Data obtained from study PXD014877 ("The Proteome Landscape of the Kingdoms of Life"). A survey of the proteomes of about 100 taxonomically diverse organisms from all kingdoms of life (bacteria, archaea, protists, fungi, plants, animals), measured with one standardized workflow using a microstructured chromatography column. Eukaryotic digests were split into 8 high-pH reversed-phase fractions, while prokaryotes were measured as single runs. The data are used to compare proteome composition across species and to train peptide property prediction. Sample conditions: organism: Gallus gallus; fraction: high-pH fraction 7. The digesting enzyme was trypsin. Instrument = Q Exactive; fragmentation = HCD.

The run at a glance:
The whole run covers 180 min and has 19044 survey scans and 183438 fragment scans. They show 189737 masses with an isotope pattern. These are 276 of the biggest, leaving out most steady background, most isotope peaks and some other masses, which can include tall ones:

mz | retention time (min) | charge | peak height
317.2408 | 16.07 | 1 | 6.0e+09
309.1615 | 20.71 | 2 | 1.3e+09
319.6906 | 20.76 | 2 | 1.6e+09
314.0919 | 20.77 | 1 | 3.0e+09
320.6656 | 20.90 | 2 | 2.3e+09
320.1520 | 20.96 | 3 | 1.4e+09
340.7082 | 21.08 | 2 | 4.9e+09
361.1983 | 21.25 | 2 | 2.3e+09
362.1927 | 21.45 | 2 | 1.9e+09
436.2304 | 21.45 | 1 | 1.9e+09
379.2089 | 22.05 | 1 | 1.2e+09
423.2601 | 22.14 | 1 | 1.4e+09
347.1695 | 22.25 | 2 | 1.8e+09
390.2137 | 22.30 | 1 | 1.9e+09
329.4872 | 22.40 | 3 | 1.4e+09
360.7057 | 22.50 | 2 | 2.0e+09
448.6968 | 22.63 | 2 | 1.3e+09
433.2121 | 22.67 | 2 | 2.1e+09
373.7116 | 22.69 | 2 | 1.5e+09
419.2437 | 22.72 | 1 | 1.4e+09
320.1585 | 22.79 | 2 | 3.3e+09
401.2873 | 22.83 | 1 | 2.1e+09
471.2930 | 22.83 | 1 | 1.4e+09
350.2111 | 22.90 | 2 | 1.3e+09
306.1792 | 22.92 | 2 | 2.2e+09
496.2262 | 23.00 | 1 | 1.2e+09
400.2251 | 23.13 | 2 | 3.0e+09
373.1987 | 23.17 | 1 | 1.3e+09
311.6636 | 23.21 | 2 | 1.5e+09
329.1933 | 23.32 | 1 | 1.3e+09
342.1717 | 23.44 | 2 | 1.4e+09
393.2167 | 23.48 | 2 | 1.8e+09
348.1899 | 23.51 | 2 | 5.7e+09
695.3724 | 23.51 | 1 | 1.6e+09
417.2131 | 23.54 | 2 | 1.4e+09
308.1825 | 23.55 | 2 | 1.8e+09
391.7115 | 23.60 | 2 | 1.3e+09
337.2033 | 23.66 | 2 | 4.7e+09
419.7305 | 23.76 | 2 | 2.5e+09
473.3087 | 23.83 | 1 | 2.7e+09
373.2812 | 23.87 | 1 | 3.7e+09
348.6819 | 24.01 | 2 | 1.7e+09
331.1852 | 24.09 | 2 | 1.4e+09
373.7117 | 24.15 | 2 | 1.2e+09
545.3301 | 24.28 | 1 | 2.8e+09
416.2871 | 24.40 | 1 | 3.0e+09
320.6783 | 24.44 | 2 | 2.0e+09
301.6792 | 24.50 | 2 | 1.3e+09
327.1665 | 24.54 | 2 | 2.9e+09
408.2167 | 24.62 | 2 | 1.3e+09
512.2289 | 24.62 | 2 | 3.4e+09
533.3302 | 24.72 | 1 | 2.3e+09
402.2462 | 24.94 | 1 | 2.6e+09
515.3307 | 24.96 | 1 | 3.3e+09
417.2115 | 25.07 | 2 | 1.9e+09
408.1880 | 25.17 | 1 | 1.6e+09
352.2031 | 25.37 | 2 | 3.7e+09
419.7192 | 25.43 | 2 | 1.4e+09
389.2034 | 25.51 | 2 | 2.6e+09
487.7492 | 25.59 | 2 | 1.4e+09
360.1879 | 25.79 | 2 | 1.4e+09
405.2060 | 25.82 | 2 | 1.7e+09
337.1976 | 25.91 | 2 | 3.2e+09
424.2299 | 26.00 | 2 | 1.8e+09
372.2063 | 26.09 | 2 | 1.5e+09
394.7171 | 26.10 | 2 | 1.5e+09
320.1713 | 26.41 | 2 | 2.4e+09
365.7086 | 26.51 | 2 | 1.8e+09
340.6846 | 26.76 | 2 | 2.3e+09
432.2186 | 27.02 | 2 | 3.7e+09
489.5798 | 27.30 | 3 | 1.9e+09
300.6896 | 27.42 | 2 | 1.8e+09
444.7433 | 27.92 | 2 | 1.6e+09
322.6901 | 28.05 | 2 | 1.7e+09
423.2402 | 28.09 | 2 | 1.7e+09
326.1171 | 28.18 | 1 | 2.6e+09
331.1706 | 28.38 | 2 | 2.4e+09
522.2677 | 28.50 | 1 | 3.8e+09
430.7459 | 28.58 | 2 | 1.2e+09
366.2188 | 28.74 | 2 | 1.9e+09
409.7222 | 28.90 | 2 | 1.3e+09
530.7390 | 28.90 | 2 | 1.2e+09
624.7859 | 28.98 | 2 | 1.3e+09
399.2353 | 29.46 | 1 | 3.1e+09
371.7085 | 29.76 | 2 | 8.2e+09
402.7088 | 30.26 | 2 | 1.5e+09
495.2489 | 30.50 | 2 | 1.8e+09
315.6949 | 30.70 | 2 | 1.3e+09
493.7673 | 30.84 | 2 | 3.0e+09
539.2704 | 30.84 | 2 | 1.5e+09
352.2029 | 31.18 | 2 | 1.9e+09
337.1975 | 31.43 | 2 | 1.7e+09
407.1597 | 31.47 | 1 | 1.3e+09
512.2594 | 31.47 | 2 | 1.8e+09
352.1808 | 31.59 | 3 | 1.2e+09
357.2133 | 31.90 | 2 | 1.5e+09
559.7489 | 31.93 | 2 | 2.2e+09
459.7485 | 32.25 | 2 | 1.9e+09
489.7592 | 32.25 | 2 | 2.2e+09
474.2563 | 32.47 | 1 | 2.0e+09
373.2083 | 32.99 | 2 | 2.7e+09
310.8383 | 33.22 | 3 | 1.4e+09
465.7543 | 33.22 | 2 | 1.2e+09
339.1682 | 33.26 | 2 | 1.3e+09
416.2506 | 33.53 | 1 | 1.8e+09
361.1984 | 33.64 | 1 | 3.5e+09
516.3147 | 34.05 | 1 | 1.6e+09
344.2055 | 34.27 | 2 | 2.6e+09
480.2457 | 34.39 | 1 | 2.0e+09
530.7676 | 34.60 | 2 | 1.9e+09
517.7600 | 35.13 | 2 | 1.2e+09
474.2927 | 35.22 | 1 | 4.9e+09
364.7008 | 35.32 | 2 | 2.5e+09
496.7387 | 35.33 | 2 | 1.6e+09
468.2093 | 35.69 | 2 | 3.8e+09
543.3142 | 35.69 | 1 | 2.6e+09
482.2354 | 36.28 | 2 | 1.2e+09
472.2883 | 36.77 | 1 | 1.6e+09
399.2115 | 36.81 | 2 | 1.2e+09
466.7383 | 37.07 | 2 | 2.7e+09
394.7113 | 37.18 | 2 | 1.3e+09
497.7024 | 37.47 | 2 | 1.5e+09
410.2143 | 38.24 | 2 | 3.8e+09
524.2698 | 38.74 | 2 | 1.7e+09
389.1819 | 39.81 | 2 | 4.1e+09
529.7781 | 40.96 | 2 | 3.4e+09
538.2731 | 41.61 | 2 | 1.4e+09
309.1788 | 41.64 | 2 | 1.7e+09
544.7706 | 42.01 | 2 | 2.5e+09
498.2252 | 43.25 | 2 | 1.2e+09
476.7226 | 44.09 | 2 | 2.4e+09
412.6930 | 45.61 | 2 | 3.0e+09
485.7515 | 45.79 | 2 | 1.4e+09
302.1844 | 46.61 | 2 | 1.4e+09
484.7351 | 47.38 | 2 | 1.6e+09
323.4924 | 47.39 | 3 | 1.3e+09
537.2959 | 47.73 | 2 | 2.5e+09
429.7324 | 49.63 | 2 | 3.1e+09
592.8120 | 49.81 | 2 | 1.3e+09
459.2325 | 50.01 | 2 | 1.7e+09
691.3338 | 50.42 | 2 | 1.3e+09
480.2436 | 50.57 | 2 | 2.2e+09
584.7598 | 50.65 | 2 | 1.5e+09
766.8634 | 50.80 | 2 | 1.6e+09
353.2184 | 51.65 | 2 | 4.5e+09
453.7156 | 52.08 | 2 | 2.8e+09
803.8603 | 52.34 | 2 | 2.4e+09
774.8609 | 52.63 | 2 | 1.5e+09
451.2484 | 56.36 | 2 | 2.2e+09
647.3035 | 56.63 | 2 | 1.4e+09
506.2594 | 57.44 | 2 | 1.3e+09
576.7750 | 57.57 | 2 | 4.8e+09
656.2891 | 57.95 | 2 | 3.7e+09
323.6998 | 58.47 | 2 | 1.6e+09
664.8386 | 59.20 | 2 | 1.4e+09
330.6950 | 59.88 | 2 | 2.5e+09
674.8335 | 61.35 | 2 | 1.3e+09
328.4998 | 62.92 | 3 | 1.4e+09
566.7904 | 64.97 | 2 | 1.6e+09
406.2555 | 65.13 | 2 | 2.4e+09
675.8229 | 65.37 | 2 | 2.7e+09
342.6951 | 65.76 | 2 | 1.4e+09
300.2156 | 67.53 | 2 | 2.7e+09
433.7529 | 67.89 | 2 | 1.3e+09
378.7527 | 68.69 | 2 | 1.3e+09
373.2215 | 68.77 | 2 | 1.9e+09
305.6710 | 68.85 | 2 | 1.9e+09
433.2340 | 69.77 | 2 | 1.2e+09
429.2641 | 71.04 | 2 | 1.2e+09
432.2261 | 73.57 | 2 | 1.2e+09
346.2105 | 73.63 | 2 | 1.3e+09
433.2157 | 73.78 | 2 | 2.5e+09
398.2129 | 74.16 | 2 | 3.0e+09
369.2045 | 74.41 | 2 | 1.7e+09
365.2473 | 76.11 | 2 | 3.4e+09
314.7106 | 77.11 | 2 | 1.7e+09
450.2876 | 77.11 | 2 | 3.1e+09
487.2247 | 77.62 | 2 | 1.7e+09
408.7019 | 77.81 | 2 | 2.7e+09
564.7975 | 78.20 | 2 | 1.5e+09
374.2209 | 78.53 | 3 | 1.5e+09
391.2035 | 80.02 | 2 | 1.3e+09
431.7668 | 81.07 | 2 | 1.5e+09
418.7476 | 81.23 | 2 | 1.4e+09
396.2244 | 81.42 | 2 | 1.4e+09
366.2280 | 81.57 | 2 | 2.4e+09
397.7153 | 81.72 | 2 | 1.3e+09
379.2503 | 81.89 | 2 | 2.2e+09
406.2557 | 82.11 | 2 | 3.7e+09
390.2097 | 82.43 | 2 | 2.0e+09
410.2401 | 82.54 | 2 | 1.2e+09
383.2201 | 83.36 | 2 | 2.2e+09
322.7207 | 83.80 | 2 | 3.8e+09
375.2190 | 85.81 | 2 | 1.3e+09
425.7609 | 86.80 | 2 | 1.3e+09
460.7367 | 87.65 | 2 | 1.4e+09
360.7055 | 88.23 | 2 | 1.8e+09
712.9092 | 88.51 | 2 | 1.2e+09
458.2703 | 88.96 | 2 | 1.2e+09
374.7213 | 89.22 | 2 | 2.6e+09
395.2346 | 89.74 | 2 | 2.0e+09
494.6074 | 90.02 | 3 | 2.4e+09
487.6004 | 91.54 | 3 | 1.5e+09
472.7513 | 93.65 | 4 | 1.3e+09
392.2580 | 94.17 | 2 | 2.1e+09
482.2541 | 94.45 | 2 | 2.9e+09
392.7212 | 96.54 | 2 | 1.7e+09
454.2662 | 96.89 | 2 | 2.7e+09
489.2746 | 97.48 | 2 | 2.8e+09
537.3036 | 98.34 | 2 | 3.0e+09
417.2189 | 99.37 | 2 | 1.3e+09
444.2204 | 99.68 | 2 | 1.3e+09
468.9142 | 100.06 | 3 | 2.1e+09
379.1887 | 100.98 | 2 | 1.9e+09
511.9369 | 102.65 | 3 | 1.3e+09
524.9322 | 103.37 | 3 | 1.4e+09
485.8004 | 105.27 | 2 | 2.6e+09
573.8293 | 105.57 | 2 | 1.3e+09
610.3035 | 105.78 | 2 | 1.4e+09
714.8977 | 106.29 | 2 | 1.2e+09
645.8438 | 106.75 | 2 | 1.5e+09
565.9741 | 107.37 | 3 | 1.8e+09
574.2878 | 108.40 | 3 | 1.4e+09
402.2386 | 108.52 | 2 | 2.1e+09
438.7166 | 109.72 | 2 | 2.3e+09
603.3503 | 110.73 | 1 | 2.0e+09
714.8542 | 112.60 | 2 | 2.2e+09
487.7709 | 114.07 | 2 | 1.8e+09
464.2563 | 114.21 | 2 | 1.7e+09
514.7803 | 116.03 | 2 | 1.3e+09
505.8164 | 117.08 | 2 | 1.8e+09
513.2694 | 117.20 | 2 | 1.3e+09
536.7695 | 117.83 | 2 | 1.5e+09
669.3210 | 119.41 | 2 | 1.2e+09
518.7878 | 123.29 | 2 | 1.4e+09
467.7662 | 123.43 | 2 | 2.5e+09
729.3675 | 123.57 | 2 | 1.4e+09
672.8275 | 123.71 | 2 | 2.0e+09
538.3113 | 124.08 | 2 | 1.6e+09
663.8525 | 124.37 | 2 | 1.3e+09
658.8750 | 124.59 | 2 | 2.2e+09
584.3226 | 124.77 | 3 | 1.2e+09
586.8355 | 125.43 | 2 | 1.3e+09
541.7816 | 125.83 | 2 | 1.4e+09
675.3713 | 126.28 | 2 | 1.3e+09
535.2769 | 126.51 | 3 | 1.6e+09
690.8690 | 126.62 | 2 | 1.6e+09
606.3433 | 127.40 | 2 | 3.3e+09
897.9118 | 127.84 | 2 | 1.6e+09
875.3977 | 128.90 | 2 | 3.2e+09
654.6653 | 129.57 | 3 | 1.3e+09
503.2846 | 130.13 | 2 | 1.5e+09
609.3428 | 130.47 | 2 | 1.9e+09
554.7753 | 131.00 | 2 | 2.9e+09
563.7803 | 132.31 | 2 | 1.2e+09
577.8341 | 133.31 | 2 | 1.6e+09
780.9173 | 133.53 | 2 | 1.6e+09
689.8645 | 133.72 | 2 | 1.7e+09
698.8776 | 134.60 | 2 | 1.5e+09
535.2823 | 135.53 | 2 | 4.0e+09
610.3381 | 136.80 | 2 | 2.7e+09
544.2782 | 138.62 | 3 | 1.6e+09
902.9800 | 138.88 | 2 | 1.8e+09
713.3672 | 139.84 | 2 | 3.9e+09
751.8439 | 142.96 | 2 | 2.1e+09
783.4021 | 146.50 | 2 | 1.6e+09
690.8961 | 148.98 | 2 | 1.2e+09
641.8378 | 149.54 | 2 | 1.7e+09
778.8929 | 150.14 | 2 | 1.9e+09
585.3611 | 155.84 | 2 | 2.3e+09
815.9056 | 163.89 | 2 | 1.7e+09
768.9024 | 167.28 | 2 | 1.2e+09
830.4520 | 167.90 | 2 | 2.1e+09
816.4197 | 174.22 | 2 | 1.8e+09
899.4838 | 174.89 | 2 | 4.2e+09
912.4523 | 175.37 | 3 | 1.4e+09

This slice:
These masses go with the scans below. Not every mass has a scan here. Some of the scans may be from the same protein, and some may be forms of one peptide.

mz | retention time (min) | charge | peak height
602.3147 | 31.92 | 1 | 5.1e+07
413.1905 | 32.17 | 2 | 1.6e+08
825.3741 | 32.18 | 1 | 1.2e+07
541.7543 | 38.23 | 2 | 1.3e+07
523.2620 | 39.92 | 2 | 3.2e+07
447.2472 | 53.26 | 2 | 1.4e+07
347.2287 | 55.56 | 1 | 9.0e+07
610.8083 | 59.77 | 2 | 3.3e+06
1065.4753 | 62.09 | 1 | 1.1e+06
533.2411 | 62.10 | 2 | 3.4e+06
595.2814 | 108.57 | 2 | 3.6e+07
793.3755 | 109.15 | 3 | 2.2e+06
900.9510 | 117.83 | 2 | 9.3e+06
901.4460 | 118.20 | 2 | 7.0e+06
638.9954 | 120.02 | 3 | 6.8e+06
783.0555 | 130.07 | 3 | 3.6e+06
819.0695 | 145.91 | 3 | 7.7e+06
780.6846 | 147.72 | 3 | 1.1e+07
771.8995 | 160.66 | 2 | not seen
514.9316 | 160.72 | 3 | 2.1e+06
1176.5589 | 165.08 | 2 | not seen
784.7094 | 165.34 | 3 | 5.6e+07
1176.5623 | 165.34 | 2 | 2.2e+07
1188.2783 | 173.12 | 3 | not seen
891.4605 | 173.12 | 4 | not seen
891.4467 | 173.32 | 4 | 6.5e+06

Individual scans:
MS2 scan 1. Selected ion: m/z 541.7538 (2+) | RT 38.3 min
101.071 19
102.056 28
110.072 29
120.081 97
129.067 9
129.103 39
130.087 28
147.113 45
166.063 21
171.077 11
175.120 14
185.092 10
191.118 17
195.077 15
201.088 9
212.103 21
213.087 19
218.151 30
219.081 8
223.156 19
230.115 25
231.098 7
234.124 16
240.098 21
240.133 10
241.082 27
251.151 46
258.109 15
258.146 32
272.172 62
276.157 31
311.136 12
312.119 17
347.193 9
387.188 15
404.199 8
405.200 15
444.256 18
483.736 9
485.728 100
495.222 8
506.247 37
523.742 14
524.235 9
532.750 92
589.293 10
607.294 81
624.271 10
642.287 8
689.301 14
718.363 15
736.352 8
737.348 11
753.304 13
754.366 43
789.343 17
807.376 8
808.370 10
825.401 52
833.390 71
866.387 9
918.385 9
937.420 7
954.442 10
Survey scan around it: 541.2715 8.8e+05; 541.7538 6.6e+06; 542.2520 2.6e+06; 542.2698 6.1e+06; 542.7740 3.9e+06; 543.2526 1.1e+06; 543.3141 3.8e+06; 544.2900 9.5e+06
Fragment annotation:
ion	m/z
a1	101.071
immonium E	102.056
immonium F	120.081
y1-H2O	129.103
y1-NH3	130.087
y1	147.113
int EA	201.088
int TE-H2O	213.087
a2	230.115
int TE	231.098
b2-H2O	240.098
b2-NH3	241.082
b2	258.109
y2-H2O	258.146
y2	276.157
b3-H2O	311.136
b3-NH3	312.119
y3-H2O	387.188
y7-H2O^2	404.199
y3	405.200
y4	506.247
p-H2O^2	532.750
y5	607.294
y6-H2O	736.352
y6	754.366
b7-H2O	789.343
y7-NH3	808.370
y7	825.401
b8-H2O	918.385
y8-NH3	937.420
y8	954.442
Proposed peptide: QEAFTTEEK
Est. probability: 0.99
Looks chimeric with: LHDELEEAK/2 at m/z 542.27, with y2 218.151, b2 251.151, y3 347.193, b4 495.222, y6 718.363, b6 737.348, y7 833.390, b7 866.387

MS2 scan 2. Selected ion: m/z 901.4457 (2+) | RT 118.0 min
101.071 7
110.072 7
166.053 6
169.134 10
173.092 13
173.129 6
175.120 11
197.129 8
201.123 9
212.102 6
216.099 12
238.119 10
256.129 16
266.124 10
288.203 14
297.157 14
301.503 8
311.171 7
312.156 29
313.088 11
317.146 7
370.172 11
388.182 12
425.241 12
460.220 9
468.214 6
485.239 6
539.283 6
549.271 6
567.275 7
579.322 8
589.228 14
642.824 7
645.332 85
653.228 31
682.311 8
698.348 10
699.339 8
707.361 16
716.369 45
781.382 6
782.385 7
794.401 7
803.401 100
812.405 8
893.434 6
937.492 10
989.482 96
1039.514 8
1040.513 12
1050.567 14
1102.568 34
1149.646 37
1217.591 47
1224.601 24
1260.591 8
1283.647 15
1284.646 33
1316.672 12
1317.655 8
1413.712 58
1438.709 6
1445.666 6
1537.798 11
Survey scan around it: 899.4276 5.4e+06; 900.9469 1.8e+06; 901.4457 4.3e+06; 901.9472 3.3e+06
Fragment annotation:
ion	m/z
immonium Q	101.071
int PV-CO	169.134
b2	173.092
y1	175.120
int PV	197.129
int NP	212.102
int TN	216.099
b3-H2O	256.129
int NPV	311.171
int PVD	312.156
int TTN	317.146
b4-H2O	370.172
b4	388.182
int PVDL	425.241
b5-NH3	468.214
b5	485.239
b6-NH3	567.275
y6	645.332
b7-NH3	682.311
int PVDLWS	698.348
b7	699.339
y13^2	707.361
y7	716.369
b8-H2O	794.401
y8	803.401
y9	989.482
y10	1102.568
y11	1217.591
y12	1316.672
y13	1413.712
Proposed peptide: ATTNPVDLWSAPSSQAR isolated at M+1
Est. probability: 0.99

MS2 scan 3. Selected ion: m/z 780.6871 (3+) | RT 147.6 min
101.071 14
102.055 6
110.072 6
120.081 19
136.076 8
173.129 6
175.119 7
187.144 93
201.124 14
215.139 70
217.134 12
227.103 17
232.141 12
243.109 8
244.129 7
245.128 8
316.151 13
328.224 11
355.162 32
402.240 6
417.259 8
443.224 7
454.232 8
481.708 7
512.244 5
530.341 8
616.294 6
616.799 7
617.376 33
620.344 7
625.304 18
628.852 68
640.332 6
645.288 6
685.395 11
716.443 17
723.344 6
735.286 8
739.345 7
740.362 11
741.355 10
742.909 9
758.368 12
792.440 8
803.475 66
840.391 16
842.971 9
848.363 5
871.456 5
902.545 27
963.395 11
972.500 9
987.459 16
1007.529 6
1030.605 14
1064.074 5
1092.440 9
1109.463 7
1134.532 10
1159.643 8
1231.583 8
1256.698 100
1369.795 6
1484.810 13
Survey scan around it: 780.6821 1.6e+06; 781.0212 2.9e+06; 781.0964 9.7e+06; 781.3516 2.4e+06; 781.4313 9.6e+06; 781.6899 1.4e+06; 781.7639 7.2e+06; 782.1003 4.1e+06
Fragment annotation:
ion	m/z
a1	101.071
immonium E	102.055
immonium H	110.072
immonium F	120.081
immonium Y	136.076
b8-H2O^2	481.708
y10^2	616.294
y10^2 iso1	616.799
y5	625.304
b6-NH3	735.286
y6	739.345
y7	840.391
b7-NH3	848.363
b8-NH3	963.395
y8	987.459
b9-NH3	1092.440
b9	1109.463
y9	1134.532
y10	1231.583
Proposed peptide: QWGHNELDEPFFTNPSMYK
Est. probability: 0.90

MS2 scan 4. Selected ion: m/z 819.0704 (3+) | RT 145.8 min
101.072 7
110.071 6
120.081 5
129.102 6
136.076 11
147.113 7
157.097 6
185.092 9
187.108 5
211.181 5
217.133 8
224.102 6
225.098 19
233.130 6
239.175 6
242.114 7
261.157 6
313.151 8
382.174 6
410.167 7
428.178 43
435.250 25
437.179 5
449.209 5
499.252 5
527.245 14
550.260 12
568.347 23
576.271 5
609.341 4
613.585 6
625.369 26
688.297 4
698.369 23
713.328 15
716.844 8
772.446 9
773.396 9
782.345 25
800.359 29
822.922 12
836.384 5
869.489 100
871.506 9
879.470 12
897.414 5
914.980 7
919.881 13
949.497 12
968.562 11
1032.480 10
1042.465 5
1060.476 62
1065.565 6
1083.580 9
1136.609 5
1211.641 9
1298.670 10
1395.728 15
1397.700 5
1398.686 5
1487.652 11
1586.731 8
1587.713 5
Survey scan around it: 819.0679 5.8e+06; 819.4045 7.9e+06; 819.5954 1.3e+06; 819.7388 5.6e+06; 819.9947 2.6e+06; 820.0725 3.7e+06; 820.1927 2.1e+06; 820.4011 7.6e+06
Fragment annotation:
ion	m/z
immonium H	110.071
immonium F	120.081
y1-H2O	129.102
immonium Y	136.076
y1	147.113
int SP-CO	157.097
int SP	185.092
int PSG-H2O	224.102
b2	225.098
int PSG	242.114
y2	261.157
int PSGA	313.151
int PSGAD	428.178
y8^2	435.250
b4	437.179
b8^2	449.209
int PSGADV	527.245
b5	550.260
y5	568.347
int PDIYS	576.271
int PFGPPL	609.341
y6	625.369
y14^2	698.369
b6	713.328
y7	772.446
b7-H2O	782.345
b7	800.359
y8	869.489
b8	897.414
y9	968.562
b20-H2O^2	1032.480
b9-H2O	1042.465
b9	1060.476
y10-H2O	1065.565
y10	1083.580
y11-H2O	1136.609
y12	1211.641
y13	1298.670
y14	1395.728
b14	1487.652
b15	1586.731
Proposed peptide: SHPDIYSPYPSGADVPFGPPLNK
Est. probability: 0.99

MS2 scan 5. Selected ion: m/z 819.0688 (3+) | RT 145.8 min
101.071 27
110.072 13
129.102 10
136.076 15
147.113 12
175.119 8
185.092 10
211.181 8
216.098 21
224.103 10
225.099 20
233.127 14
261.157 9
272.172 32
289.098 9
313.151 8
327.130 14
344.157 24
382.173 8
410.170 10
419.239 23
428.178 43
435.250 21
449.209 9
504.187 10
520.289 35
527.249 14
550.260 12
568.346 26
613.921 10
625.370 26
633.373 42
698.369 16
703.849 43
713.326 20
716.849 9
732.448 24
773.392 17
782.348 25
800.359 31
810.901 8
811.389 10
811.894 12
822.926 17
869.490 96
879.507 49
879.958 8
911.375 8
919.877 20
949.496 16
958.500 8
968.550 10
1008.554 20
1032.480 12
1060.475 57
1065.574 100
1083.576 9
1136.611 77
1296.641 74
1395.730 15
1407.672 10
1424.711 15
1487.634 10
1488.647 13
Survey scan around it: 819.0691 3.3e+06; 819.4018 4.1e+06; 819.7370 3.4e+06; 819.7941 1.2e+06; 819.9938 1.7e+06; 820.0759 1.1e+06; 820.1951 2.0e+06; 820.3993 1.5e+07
The same precursor as scan 4 and at about the same time. The peaks in common include that scan's y5, y6, y8, y8^2, y9, y10, y14 and y14^2.
Fragment annotation:
ion	m/z
immonium H	110.072
y1-H2O	129.102
immonium Y	136.076
y1	147.113
int SP	185.092
int SGA	216.098
b2	225.099
y2	261.157
int PSGA	313.151
int PSGAD	428.178
y8^2	435.250
b8^2	449.209
int PSGADV	527.249
b5	550.260
y5	568.346
y6	625.370
y14^2	698.369
b6	713.326
b7-H2O	782.348
b7	800.359
y8	869.490
y9	968.550
b20-H2O^2	1032.480
b9	1060.475
y10-H2O	1065.574
y10	1083.576
y11-H2O	1136.611
y14	1395.730
b14	1487.634
b14 iso1	1488.647
Proposed peptide: SHPDIYSPYPSGADVPFGPPLNK
Est. probability: 0.99

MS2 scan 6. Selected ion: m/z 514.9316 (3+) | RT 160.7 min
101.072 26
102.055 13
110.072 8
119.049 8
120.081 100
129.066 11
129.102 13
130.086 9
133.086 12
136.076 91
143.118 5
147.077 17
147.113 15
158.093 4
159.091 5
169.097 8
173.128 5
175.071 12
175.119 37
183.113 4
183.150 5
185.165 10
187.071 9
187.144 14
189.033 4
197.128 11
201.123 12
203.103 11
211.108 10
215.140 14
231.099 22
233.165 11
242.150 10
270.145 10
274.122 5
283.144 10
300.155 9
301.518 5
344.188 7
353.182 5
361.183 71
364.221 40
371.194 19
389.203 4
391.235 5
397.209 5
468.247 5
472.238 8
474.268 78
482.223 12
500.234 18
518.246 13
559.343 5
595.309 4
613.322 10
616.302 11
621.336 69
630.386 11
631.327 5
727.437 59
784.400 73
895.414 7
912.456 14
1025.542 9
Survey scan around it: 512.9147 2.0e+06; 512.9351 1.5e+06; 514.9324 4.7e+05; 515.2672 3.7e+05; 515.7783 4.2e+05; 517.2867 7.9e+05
Fragment annotation:
ion	m/z
immonium Q	101.072
immonium E	102.055
immonium F	120.081
immonium Y	136.076
a2	147.077
y1-NH3	158.093
int SI-CO	173.128
b2	175.071
y1	175.119
int SI-H2O	183.113
int GE	187.071
int IT-CO	187.144
int IT-H2O	197.128
int SI	201.123
int TE-CO	203.103
int IT	215.140
int TE	231.099
int LQ	242.150
b3-H2O	270.145
int IGE	300.155
y3	361.183
b4-H2O	371.194
b4	389.203
int TELQ	472.238
y4	474.268
b5-H2O	500.234
b5	518.246
b6-H2O	613.322
y5	621.336
b6	631.327
y6	784.400
y7	912.456
y8	1025.542
Proposed peptide: SSITELQYFIGER
Est. probability: 0.99

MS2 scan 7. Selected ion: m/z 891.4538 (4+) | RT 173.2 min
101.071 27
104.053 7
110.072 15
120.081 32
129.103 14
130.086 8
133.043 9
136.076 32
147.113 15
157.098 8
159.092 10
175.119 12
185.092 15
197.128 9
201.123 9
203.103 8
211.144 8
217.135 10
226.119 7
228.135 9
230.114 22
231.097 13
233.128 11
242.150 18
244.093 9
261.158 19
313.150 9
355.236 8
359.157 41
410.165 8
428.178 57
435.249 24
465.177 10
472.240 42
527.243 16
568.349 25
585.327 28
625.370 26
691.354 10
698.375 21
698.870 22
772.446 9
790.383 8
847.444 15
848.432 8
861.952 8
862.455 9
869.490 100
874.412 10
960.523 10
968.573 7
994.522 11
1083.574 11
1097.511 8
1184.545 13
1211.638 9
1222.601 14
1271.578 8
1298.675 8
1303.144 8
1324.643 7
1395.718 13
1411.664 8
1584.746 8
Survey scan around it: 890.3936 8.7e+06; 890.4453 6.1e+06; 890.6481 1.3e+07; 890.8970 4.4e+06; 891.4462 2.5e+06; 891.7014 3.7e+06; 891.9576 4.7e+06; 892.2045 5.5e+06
Compared with scan 4, the neutral mass is about 1107.60 Da heavier. The peaks in common include that scan's y8, y8^2, y9, y10, y12, y13, y14 and y14^2.
Fragment annotation:
ion	m/z
immonium Q	101.071
immonium H	110.072
immonium F	120.081
y1-H2O	129.103
y1-NH3	130.086
immonium Y	136.076
y1	147.113
int SP-CO	157.098
int SP	185.092
int VP	197.128
a2	203.103
int PL	211.144
int LN	228.135
b2	231.097
int QL	242.150
int GAD	244.093
y2	261.158
int PSGA	313.150
int QLI	355.236
b3	359.157
int PSGAD	428.178
y8^2	435.249
b4	472.240
y5	568.349
b5	585.327
y6	625.370
y14^2	698.375
y7	772.446
y8	869.490
y9	968.573
y10	1083.574
y12	1211.638
y13	1298.675
y25-H2O^2	1324.643
y14	1395.718
Proposed peptide: TEQLIIQAPNSHPDIYSPYPSGADVPFGPPLNK
Est. probability: 0.90

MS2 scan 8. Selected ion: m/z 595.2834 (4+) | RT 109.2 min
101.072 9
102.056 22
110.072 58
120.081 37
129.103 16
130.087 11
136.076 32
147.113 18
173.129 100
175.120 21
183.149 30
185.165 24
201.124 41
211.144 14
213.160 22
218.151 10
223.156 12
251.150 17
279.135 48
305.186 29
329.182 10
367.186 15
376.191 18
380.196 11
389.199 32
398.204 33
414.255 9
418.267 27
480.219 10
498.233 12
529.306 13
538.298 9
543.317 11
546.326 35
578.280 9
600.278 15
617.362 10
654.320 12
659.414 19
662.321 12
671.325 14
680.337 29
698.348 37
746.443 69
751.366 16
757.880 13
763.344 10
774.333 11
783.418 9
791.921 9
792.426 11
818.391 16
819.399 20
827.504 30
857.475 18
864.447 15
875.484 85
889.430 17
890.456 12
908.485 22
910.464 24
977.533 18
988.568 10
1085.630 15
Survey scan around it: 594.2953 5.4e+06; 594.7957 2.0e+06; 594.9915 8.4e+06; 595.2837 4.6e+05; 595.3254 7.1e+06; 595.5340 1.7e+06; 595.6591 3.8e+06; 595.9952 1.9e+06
Fragment annotation:
ion	m/z
immonium E	102.056
immonium H	110.072
immonium F	120.081
immonium Y	136.076
y1	175.120
b5	600.278
y6	671.325
y14^2	757.880
b6	763.344
y7	818.391
y8	889.430
Proposed peptide: HFVSEYTPIDSNVAFSANSHR
Est. probability: 0.90

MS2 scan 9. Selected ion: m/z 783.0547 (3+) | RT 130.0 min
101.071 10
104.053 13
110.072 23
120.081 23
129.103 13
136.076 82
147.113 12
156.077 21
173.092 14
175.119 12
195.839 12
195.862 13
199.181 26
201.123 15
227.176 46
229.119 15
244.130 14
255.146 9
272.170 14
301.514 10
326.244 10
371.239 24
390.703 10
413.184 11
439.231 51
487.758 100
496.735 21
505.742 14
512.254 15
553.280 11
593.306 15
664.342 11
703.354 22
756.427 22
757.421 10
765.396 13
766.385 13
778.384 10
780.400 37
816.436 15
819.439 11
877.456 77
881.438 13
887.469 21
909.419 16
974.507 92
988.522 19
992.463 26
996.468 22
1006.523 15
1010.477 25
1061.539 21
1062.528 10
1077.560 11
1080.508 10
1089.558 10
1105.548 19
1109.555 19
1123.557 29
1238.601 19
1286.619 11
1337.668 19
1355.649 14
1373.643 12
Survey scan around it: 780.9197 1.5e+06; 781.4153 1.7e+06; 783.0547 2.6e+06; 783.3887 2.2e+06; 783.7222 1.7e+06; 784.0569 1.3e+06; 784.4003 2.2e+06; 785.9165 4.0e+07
Fragment annotation:
ion	m/z
immonium Q	101.071
immonium M	104.053
immonium H	110.072
immonium Y	136.076
y1	156.077
y7^2	390.703
y8^2	439.231
y9^2	487.758
b9-H2O^2	496.735
b9^2	505.742
b10-H2O^2	553.280
b5	593.306
b6	664.342
b7	778.384
y7	780.400
y8	877.456
b8	909.419
y9	974.507
b9-H2O	992.463
b9	1010.477
y10	1061.539
b10-H2O	1105.548
b10	1123.557
b11	1286.619
b12-H2O	1355.649
b12	1373.643
Proposed peptide: LNDHLANMTLYSPPPTNLQAH
Est. probability: 0.99

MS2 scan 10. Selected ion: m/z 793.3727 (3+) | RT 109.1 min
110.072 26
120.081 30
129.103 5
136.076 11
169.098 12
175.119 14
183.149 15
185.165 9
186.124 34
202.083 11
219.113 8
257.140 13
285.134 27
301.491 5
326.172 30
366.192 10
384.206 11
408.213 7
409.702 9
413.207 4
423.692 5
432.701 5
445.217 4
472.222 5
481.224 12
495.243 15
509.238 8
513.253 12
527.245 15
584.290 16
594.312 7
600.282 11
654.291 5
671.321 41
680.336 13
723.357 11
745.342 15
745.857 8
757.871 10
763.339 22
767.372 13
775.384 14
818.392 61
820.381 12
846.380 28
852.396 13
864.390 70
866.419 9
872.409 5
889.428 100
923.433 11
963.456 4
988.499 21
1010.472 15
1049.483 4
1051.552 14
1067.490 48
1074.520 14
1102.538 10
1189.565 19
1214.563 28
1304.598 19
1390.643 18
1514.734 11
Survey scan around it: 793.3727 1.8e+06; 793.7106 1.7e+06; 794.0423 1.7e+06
Same neutral mass as scan 8, in a different charge state and at about the same time. Shared peaks include that scan's b5, b6, y1, y6, y7, y8 and y14^2.
Fragment annotation:
ion	m/z
immonium H	110.072
immonium F	120.081
immonium Y	136.076
y1	175.119
int SN	202.083
int AF	219.113
a2	257.140
b2	285.134
int PID	326.172
b3-H2O	366.192
b3	384.206
y7^2	409.702
b7-H2O^2	423.692
b7^2	432.701
y8^2	445.217
b8-H2O^2	472.222
b8^2	481.224
y4-H2O	495.243
y4	513.253
int PIDSN	527.245
y5	584.290
b5	600.282
y6-NH3	654.291
y6	671.321
b13^2	745.342
y14^2	757.871
b6	763.339
y7	818.392
b7-H2O	846.380
b7	864.390
y8-NH3	872.409
y8	889.428
y9	988.499
b9	1074.520
y10	1102.538
b10	1189.565
y12	1304.598
b12	1390.643
y14	1514.734
Proposed peptide: HFVSEYTPIDSNVAFSANSHR
Est. probability: 0.90

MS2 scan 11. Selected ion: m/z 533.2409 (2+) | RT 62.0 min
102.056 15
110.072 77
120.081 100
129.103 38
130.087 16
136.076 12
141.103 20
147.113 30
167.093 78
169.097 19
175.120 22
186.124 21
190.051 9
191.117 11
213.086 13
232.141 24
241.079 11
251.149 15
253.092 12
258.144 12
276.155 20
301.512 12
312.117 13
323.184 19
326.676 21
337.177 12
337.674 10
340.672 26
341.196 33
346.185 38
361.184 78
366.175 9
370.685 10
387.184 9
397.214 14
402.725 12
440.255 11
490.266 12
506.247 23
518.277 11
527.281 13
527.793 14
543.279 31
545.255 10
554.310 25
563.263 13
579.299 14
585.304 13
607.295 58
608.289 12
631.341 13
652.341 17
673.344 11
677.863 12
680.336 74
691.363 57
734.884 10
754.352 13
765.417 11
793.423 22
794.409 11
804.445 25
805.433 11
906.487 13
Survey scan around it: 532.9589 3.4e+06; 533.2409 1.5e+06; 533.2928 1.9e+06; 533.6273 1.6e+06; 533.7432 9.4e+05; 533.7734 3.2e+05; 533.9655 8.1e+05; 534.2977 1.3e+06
Compared with scan 1, the neutral mass is about 17.03 Da lighter. The peaks in common include scan 1's y1, y2, y4, y5 and y6. Shifted by that mass: scan 1's b2 to 241.079.
Fragment annotation:
ion	m/z
immonium E	102.056
immonium F	120.081
y1-H2O	129.103
y1-NH3	130.087
y1	147.113
a2	213.086
b2	241.079
y2-H2O	258.144
y2	276.155
b3	312.117
y3-H2O	387.184
y4	506.247
y5	607.295
y6	754.352
Proposed peptide: [Gln->pyro-Glu]-QEAFTTEEK
Est. probability: 0.99

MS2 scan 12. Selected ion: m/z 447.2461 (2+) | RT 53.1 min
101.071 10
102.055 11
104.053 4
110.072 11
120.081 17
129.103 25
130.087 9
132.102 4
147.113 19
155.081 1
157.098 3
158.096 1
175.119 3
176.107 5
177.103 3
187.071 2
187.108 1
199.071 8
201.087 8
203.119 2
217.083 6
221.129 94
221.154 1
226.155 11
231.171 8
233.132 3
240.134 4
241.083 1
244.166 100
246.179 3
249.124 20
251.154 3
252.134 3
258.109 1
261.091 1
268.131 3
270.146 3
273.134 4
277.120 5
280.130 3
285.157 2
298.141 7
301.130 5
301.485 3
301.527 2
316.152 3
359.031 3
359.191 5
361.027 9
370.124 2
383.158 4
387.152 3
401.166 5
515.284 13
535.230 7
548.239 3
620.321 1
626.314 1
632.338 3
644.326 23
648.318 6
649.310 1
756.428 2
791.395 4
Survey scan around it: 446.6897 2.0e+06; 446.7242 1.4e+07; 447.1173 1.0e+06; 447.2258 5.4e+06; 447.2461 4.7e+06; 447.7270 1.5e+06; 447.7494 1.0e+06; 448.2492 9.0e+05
Fragment annotation:
ion	m/z
immonium H	110.072
y1-H2O	129.103
y1-NH3	130.087
y1	147.113
y2	246.179
a2	273.134
b2	301.130
b4	535.230
a5	620.321
b5	648.318
y6	756.428
Proposed peptide: HYYALVK
Est. probability: 0.80

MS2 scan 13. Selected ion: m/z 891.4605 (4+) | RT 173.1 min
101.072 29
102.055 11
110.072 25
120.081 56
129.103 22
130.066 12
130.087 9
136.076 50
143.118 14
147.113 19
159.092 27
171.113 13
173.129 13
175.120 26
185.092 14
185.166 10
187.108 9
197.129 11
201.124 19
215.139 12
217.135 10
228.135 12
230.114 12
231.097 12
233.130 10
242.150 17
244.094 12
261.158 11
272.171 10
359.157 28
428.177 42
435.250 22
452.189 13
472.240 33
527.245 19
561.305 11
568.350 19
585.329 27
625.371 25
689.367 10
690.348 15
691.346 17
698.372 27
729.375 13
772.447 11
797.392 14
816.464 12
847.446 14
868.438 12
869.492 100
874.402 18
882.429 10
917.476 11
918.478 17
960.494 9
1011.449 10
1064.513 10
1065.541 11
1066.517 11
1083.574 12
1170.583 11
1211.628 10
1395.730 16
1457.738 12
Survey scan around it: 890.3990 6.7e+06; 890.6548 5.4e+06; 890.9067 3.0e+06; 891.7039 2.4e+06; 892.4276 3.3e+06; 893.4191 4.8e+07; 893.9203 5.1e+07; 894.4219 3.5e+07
The same precursor as scan 7 and at about the same time. The peaks in common include scan 7's y6, y7, y8, y8^2, y10, y12, y14 and y14^2.
Fragment annotation:
ion	m/z
immonium Q	101.072
immonium E	102.055
immonium H	110.072
immonium F	120.081
y1-H2O	129.103
y1-NH3	130.087
immonium Y	136.076
y1	147.113
int SP	185.092
int VP	197.129
int LN	228.135
b2	231.097
int QL	242.150
int GAD	244.094
y2	261.158
b3	359.157
int PSGAD	428.177
y8^2	435.250
b4	472.240
int PSGADV	527.245
y5	568.350
b5	585.329
y6	625.371
y14-H2O^2	689.367
y14^2	698.372
y7	772.447
y8	869.492
y10	1083.574
y12	1211.628
y14	1395.730
Proposed peptide: TEQLIIQAPNSHPDIYSPYPSGADVPFGPPLNK
Est. probability: 0.90

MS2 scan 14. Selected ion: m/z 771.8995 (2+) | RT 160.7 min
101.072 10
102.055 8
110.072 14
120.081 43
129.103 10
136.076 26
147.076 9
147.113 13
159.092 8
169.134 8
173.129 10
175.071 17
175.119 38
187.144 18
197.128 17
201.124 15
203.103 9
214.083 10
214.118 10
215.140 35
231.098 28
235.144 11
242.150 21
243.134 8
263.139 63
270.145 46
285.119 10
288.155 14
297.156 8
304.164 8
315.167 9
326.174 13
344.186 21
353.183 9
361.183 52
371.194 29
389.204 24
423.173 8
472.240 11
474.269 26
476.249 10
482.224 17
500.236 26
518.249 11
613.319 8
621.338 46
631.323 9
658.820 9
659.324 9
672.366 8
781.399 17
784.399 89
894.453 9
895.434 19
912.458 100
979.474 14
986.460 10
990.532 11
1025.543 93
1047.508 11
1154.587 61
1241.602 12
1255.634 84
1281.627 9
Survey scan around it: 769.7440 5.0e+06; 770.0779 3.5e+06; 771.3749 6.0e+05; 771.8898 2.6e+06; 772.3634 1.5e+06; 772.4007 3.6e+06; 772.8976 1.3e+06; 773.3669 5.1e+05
The same neutral mass as scan 6, in a different charge state and at about the same time. Shared peaks include scan 6's b5, y1, y3, y4, y5, y6, y7 and y8.
Fragment annotation:
ion	m/z
immonium Q	101.072
immonium E	102.055
immonium F	120.081
immonium Y	136.076
a2	147.076
int SI-CO	173.129
b2	175.071
y1	175.119
int IT-CO	187.144
int IT-H2O	197.128
int SI	201.124
int TE-CO	203.103
int IT	215.140
int TE	231.098
int LQ	242.150
int EL	243.134
b3-H2O	270.145
b3	288.155
y2	304.164
y3	361.183
b4-H2O	371.194
b4	389.204
int TELQ	472.240
y4	474.269
b5-H2O	500.236
b5	518.249
b6-H2O	613.319
y5	621.338
y6	784.399
y7-H2O	894.453
y7-NH3	895.434
y7	912.458
y8	1025.543
y9	1154.587
y10	1255.634
Proposed peptide: SSITELQYFIGER
Est. probability: 0.90

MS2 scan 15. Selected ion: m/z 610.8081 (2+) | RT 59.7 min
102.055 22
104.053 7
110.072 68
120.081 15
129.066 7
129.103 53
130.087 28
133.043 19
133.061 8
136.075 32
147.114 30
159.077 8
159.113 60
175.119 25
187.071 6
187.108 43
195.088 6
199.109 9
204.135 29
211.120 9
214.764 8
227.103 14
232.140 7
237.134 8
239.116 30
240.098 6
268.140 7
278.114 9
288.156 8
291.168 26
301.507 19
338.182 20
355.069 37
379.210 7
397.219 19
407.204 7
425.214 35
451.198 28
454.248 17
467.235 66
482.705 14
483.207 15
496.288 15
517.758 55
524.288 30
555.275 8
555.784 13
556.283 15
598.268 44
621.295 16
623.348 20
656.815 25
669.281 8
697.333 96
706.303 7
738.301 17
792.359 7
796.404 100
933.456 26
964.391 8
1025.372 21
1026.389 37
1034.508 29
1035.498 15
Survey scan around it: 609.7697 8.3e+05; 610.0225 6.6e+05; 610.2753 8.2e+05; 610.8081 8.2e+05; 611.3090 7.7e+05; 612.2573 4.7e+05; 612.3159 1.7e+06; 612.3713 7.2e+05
Fragment annotation:
ion	m/z
immonium H	110.072
immonium F	120.081
y1-H2O	129.103
y1-NH3	130.087
immonium C(cam)	133.043
y1	147.114
a2	159.113
b2	187.108
y2	204.135
int TH-CO	211.120
int HV	237.134
int TH	239.116
b3	288.156
y3	291.168
int VTH	338.182
a4	397.219
b4-H2O	407.204
b4	425.214
y4	451.198
y8^2	467.235
a5	496.288
y9^2	517.758
b5	524.288
y5	598.268
b6	623.348
y6	697.333
y7	796.404
y8	933.456
y9	1034.508
Proposed peptide: SVTHVVFC[Carbamidomethyl]SGK
Est. probability: 0.99

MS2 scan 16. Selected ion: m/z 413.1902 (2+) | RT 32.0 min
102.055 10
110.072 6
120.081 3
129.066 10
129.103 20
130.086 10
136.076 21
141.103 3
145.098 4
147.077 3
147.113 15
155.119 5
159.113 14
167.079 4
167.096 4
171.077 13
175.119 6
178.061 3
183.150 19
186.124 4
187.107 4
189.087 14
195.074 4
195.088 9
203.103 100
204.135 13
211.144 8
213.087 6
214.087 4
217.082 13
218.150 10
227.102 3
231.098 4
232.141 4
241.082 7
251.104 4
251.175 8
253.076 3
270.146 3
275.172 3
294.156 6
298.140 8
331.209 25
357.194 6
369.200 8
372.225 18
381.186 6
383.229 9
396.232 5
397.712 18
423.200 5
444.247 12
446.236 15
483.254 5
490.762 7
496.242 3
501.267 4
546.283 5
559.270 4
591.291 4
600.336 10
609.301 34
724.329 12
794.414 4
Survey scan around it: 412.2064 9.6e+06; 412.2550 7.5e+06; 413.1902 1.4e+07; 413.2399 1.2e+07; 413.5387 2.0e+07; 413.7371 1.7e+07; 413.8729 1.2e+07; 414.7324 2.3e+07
Fragment annotation:
ion	m/z
immonium Y	136.076
y1	175.119
a2	189.087
b2	217.082
y2	232.141
y3	331.209
y4	446.236
y5-H2O	591.291
y5	609.301
y6	724.329
Proposed peptide: TDYDVGR
Est. probability: 0.95
Looks chimeric with: EESVGHVEPAGK/3 at m/z 413.54, with y1 147.113, y2 204.135, y3 275.172, y4 372.225, y5 501.267, y6 600.336, y8 794.414

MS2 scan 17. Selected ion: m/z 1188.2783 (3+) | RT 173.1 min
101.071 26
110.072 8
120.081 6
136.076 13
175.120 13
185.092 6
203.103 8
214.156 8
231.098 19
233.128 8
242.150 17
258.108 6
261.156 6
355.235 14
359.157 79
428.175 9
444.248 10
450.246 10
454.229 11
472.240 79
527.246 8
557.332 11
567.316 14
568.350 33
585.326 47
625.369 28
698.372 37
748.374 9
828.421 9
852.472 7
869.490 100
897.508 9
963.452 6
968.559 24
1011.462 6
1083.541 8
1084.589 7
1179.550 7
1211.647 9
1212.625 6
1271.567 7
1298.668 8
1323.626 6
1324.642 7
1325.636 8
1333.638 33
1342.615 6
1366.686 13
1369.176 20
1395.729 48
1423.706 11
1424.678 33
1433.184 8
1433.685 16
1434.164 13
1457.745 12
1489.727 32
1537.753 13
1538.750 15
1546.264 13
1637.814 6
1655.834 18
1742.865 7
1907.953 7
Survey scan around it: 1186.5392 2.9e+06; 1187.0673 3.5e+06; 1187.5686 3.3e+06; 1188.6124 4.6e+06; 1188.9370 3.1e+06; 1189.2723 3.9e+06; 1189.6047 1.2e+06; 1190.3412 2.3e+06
The same neutral mass as scan 13, at another charge and at about the same time. Recurring here: scan 13's b5, y2, y5, y6, y8, y12, y14 and y14^2.
Fragment annotation:
ion	m/z
immonium Q	101.071
immonium H	110.072
immonium F	120.081
immonium Y	136.076
int SP	185.092
a2	203.103
int QL-CO	214.156
b2	231.098
int QL	242.150
int EQ	258.108
y2	261.156
int QLI	355.235
b3	359.157
a4	444.248
b4-H2O	454.229
b4	472.240
int PSGADV	527.246
a5	557.332
b5-H2O	567.316
y5	568.350
b5	585.326
y6	625.369
y14^2	698.372
y16^2	828.421
y8-NH3	852.472
y8	869.490
b8	897.508
y9	968.559
y12	1211.647
y13	1298.668
y25-H2O^2	1324.642
y25^2	1333.638
y26^2	1369.176
y14	1395.729
y27-NH3^2	1424.678
y27^2	1433.184
y27^2 iso1	1433.685
y28^2	1489.727
b29-H2O^2	1537.753
y29^2	1546.264
y16-H2O	1637.814
y16	1655.834
y17	1742.865
b17	1907.953
Proposed peptide: TEQLIIQAPNSHPDIYSPYPSGADVPFGPPLNK
Est. probability: 0.90

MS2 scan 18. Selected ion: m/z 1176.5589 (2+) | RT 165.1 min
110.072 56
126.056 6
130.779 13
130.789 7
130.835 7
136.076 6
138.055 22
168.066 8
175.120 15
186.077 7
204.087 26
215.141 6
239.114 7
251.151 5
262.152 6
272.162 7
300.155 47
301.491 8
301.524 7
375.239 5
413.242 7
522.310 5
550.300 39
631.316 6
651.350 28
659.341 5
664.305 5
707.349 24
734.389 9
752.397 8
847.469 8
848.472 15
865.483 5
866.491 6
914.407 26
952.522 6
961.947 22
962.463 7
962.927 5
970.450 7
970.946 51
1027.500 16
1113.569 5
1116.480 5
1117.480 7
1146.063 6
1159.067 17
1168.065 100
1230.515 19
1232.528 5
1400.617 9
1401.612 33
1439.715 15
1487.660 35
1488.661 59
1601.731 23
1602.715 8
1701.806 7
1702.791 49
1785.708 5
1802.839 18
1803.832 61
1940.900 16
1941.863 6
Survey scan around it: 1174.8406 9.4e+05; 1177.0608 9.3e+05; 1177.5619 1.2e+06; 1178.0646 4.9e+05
Fragment annotation:
ion	m/z
immonium H	110.072
immonium Y	136.076
y1	175.120
int TL	215.141
int HT	239.114
int LH	251.151
y2	262.152
a3	272.162
b3	300.155
y3	375.239
b4	413.242
a5	522.310
b5	550.300
b6	651.350
y5	664.305
b7-H2O	734.389
b7	752.397
b8-H2O	847.469
b8	865.483
y7	914.407
b9	952.522
y17-NH3^2	961.947
y17^2	970.450
y9	1116.480
y9 iso1	1117.480
p-NH3^2	1168.065
y10	1230.515
y12	1400.617
y13	1487.660
y13 iso1	1488.661
y15	1701.806
y16	1802.839
Proposed peptide: [Acetyl]-SGLLHTTLSGLNSDSYC[Carbamidomethyl]EISR
Est. probability: 0.99

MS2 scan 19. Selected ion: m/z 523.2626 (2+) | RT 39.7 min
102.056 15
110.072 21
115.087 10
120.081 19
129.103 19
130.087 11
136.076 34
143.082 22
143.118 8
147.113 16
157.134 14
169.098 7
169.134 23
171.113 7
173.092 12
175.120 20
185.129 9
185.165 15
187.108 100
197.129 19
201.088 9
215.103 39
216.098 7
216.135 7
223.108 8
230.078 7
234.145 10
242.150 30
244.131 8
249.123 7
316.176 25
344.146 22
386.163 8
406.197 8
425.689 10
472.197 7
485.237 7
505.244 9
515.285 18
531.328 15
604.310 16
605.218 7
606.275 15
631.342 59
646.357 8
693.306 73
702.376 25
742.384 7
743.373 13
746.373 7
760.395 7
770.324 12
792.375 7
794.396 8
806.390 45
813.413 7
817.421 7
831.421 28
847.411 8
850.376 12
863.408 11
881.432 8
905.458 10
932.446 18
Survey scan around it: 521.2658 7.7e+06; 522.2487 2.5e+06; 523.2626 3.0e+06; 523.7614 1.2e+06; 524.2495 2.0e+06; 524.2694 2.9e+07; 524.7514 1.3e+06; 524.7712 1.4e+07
Fragment annotation:
ion	m/z
immonium E	102.056
y1-H2O	129.103
y1-NH3	130.087
y1	147.113
a2	187.108
b2	215.103
y6^2	316.176
b3	344.146
int PSSNV	485.237
y6	631.342
y7	702.376
y8-H2O	813.413
y8	831.421
Proposed peptide: DVEAPSSNVK
Est. probability: 0.90

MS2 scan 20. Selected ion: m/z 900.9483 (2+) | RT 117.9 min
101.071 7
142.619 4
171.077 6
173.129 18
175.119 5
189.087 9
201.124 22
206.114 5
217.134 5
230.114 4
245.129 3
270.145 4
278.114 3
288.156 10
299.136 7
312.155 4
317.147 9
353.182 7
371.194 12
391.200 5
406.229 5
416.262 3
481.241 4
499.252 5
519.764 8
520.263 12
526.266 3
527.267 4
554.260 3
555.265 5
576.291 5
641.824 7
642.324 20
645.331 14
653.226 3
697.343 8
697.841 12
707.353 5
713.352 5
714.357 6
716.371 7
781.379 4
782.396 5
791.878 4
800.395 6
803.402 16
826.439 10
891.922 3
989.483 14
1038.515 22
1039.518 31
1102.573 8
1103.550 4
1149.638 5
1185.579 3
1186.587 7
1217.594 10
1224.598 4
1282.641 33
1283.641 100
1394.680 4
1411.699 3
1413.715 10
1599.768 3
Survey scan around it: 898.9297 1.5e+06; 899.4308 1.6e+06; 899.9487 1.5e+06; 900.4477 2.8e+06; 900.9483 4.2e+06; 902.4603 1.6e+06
Fragment annotation:
ion	m/z
immonium Q	101.071
y1	175.119
y6	645.331
y7	716.371
y8	803.402
y9	989.483
y10	1102.573
y11	1217.594
y13	1413.715
Proposed peptide: ATTNPVDLWSAPSSQAR
Est. probability: 0.90

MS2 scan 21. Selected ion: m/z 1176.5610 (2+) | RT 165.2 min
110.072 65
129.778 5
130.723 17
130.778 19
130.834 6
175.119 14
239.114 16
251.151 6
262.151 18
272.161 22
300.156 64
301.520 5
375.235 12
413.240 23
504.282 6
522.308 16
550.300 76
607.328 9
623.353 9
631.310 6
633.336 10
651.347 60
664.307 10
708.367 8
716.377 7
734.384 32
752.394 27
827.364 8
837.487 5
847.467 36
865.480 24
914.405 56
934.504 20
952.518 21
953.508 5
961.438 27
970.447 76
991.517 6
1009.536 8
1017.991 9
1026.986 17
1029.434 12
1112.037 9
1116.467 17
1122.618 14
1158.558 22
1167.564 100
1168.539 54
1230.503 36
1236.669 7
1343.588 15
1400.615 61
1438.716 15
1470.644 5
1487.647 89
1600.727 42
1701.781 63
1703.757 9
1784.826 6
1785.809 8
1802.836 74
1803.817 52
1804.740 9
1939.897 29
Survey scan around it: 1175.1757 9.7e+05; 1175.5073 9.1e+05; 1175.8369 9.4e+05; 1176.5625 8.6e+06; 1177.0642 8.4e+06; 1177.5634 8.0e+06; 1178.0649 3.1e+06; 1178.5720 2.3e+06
Same precursor as scan 18 and at about the same time. The peaks in common include that scan's y7, y9, y10, y12, y13, y15, y16 and y17^2.
Fragment annotation:
ion	m/z
immonium H	110.072
y1	175.119
int HT	239.114
int LH	251.151
y2	262.151
a3	272.161
b3	300.156
y3	375.235
b4	413.240
y4	504.282
a5	522.308
b5	550.300
a6	623.353
b6-H2O	633.336
b6	651.347
y5	664.307
b7-H2O	734.384
b7	752.394
y6	827.364
a8	837.487
b8-H2O	847.467
b8	865.480
y7	914.405
b9-H2O	934.504
b9	952.518
y17-H2O^2	961.438
y17^2	970.447
b10-H2O	991.517
b10	1009.536
y18-H2O^2	1017.991
y18^2	1026.986
y8	1029.434
y20^2	1112.037
y9	1116.467
b11	1122.618
p-H2O^2	1167.564
y10	1230.503
b12	1236.669
y11	1343.588
y12	1400.615
b14	1438.716
y13	1487.647
y14	1600.727
y15	1701.781
y16-H2O	1784.826
y16-NH3	1785.809
y16	1802.836
y17	1939.897
Proposed peptide: [Acetyl]-SGLLHTTLSGLNSDSYC[Carbamidomethyl]EISR
Est. probability: 0.99

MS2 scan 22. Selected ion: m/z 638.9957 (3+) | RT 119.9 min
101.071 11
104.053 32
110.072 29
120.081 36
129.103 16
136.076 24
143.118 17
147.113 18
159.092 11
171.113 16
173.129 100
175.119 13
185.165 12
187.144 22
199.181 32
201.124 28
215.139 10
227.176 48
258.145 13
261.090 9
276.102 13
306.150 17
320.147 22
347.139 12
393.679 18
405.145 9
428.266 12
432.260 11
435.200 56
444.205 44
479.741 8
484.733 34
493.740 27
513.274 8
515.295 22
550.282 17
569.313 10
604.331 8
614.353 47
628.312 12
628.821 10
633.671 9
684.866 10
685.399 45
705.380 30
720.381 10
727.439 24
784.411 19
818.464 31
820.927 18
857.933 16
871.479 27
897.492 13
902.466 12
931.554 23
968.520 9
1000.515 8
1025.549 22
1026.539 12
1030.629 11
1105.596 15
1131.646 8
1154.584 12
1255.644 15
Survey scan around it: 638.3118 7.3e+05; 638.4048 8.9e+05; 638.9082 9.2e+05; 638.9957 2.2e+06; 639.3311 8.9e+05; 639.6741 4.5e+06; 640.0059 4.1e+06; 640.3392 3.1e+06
Fragment annotation:
ion	m/z
immonium Q	101.071
immonium F	120.081
immonium Y	136.076
y1	175.119
y8^2	513.274
y10^2	628.312
y11^2	684.866
y6	784.411
y8	1025.549
y9	1154.584
y10	1255.644
Proposed peptide: ENKSSITELQYFIGER isolated at M+1
Est. probability: 0.30

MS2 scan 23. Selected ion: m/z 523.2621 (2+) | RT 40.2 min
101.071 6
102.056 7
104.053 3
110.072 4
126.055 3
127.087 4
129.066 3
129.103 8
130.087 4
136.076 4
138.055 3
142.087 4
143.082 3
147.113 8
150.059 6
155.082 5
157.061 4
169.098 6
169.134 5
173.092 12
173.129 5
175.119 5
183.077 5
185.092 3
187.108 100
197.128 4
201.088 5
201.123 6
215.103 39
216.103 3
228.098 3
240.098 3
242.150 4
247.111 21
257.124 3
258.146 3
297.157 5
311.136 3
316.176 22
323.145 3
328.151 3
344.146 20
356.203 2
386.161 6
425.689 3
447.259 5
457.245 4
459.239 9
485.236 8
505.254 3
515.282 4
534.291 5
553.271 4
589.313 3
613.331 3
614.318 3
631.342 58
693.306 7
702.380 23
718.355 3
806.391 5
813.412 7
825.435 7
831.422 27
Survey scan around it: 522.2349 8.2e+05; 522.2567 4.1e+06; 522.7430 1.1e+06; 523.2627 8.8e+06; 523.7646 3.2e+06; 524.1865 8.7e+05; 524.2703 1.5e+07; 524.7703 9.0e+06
The same precursor as scan 19. The peaks in common include that scan's b2, b3, y1, y6, y6^2, y7 and y8.
Fragment annotation:
ion	m/z
immonium E	102.056
y1-H2O	129.103
y1-NH3	130.087
y1	147.113
int AP	169.098
int EA-CO	173.092
int EA-H2O	183.077
int PS	185.092
a2	187.108
int EA	201.088
b2	215.103
y6^2	316.176
b3	344.146
y4	447.259
int PSSNV	485.236
y5	534.291
y6-H2O	613.331
y6-NH3	614.318
y6	631.342
y7	702.380
y8-H2O	813.412
y8	831.422
Proposed peptide: DVEAPSSNVK
Est. probability: 0.99

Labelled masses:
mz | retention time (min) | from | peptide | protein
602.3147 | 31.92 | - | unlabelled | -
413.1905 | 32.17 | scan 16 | TDYDVGR | NCBP2
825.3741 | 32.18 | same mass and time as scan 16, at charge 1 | TDYDVGR | NCBP2
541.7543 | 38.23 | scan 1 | QEAFTTEEK | DHTKD1
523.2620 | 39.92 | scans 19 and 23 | DVEAPSSNVK | NPC1
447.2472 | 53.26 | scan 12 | HYYALVK (uncertain) | DHTKD1, if the peptide is right
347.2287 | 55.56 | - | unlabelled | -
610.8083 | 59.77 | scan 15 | SVTHVVFC[Carbamidomethyl]SGK | DHTKD1
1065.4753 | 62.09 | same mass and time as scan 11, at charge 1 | [Gln->pyro-Glu]-QEAFTTEEK | DHTKD1
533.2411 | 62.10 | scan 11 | [Gln->pyro-Glu]-QEAFTTEEK | DHTKD1
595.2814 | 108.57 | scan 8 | HFVSEYTPIDSNVAFSANSHR | NPC1
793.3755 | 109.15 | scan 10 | HFVSEYTPIDSNVAFSANSHR | NPC1
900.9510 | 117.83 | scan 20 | ATTNPVDLWSAPSSQAR | NPC1
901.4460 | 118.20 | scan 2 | ATTNPVDLWSAPSSQAR isolated at M+1 | NPC1
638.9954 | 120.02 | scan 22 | ENKSSITELQYFIGER isolated at M+1 (only a guess) | NPC1, if the peptide is right
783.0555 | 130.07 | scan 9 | LNDHLANMTLYSPPPTNLQAH | DHTKD1
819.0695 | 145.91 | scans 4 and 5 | SHPDIYSPYPSGADVPFGPPLNK | NPC1
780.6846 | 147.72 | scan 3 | QWGHNELDEPFFTNPSMYK | DHTKD1
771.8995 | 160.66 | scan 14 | SSITELQYFIGER | NPC1
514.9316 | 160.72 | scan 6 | SSITELQYFIGER | NPC1
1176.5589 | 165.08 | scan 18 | [Acetyl]-SGLLHTTLSGLNSDSYC[Carbamidomethyl]EISR | NCBP2
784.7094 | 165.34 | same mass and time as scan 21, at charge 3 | [Acetyl]-SGLLHTTLSGLNSDSYC[Carbamidomethyl]EISR | NCBP2
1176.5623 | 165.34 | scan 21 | [Acetyl]-SGLLHTTLSGLNSDSYC[Carbamidomethyl]EISR | NCBP2
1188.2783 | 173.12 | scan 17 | TEQLIIQAPNSHPDIYSPYPSGADVPFGPPLNK | NPC1
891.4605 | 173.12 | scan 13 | TEQLIIQAPNSHPDIYSPYPSGADVPFGPPLNK | NPC1
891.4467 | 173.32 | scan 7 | TEQLIIQAPNSHPDIYSPYPSGADVPFGPPLNK | NPC1

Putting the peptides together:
- Scans 1, 3, 9, 11 and 15: 4 peptides of 2-oxoadipate dehydrogenase complex component E1 (DHTKD1, A0A8V0XQ19). These scans cover residues 158-166, 435-453, 491-511 and 804-814 of its 922 residues. Scan 12 may belong here too.
- Scans 2, 4, 5, 6, 7, 8, 10, 13, 14, 17, 19, 20 and 23: 6 peptides of NPC intracellular cholesterol transporter 1 (NPC1, A0A8V0XI63). These scans cover residues 147-159, 170-179, 305-325, 382-398 and 414-446 of its 1286 residues. Scan 22 may belong here too.
- Scans 16, 18 and 21: 2 peptides of Nuclear cap-binding protein subunit 2 (NCBP2, Q5ZKR5). These scans cover residues 2-22 and 143-149 of its 168 residues.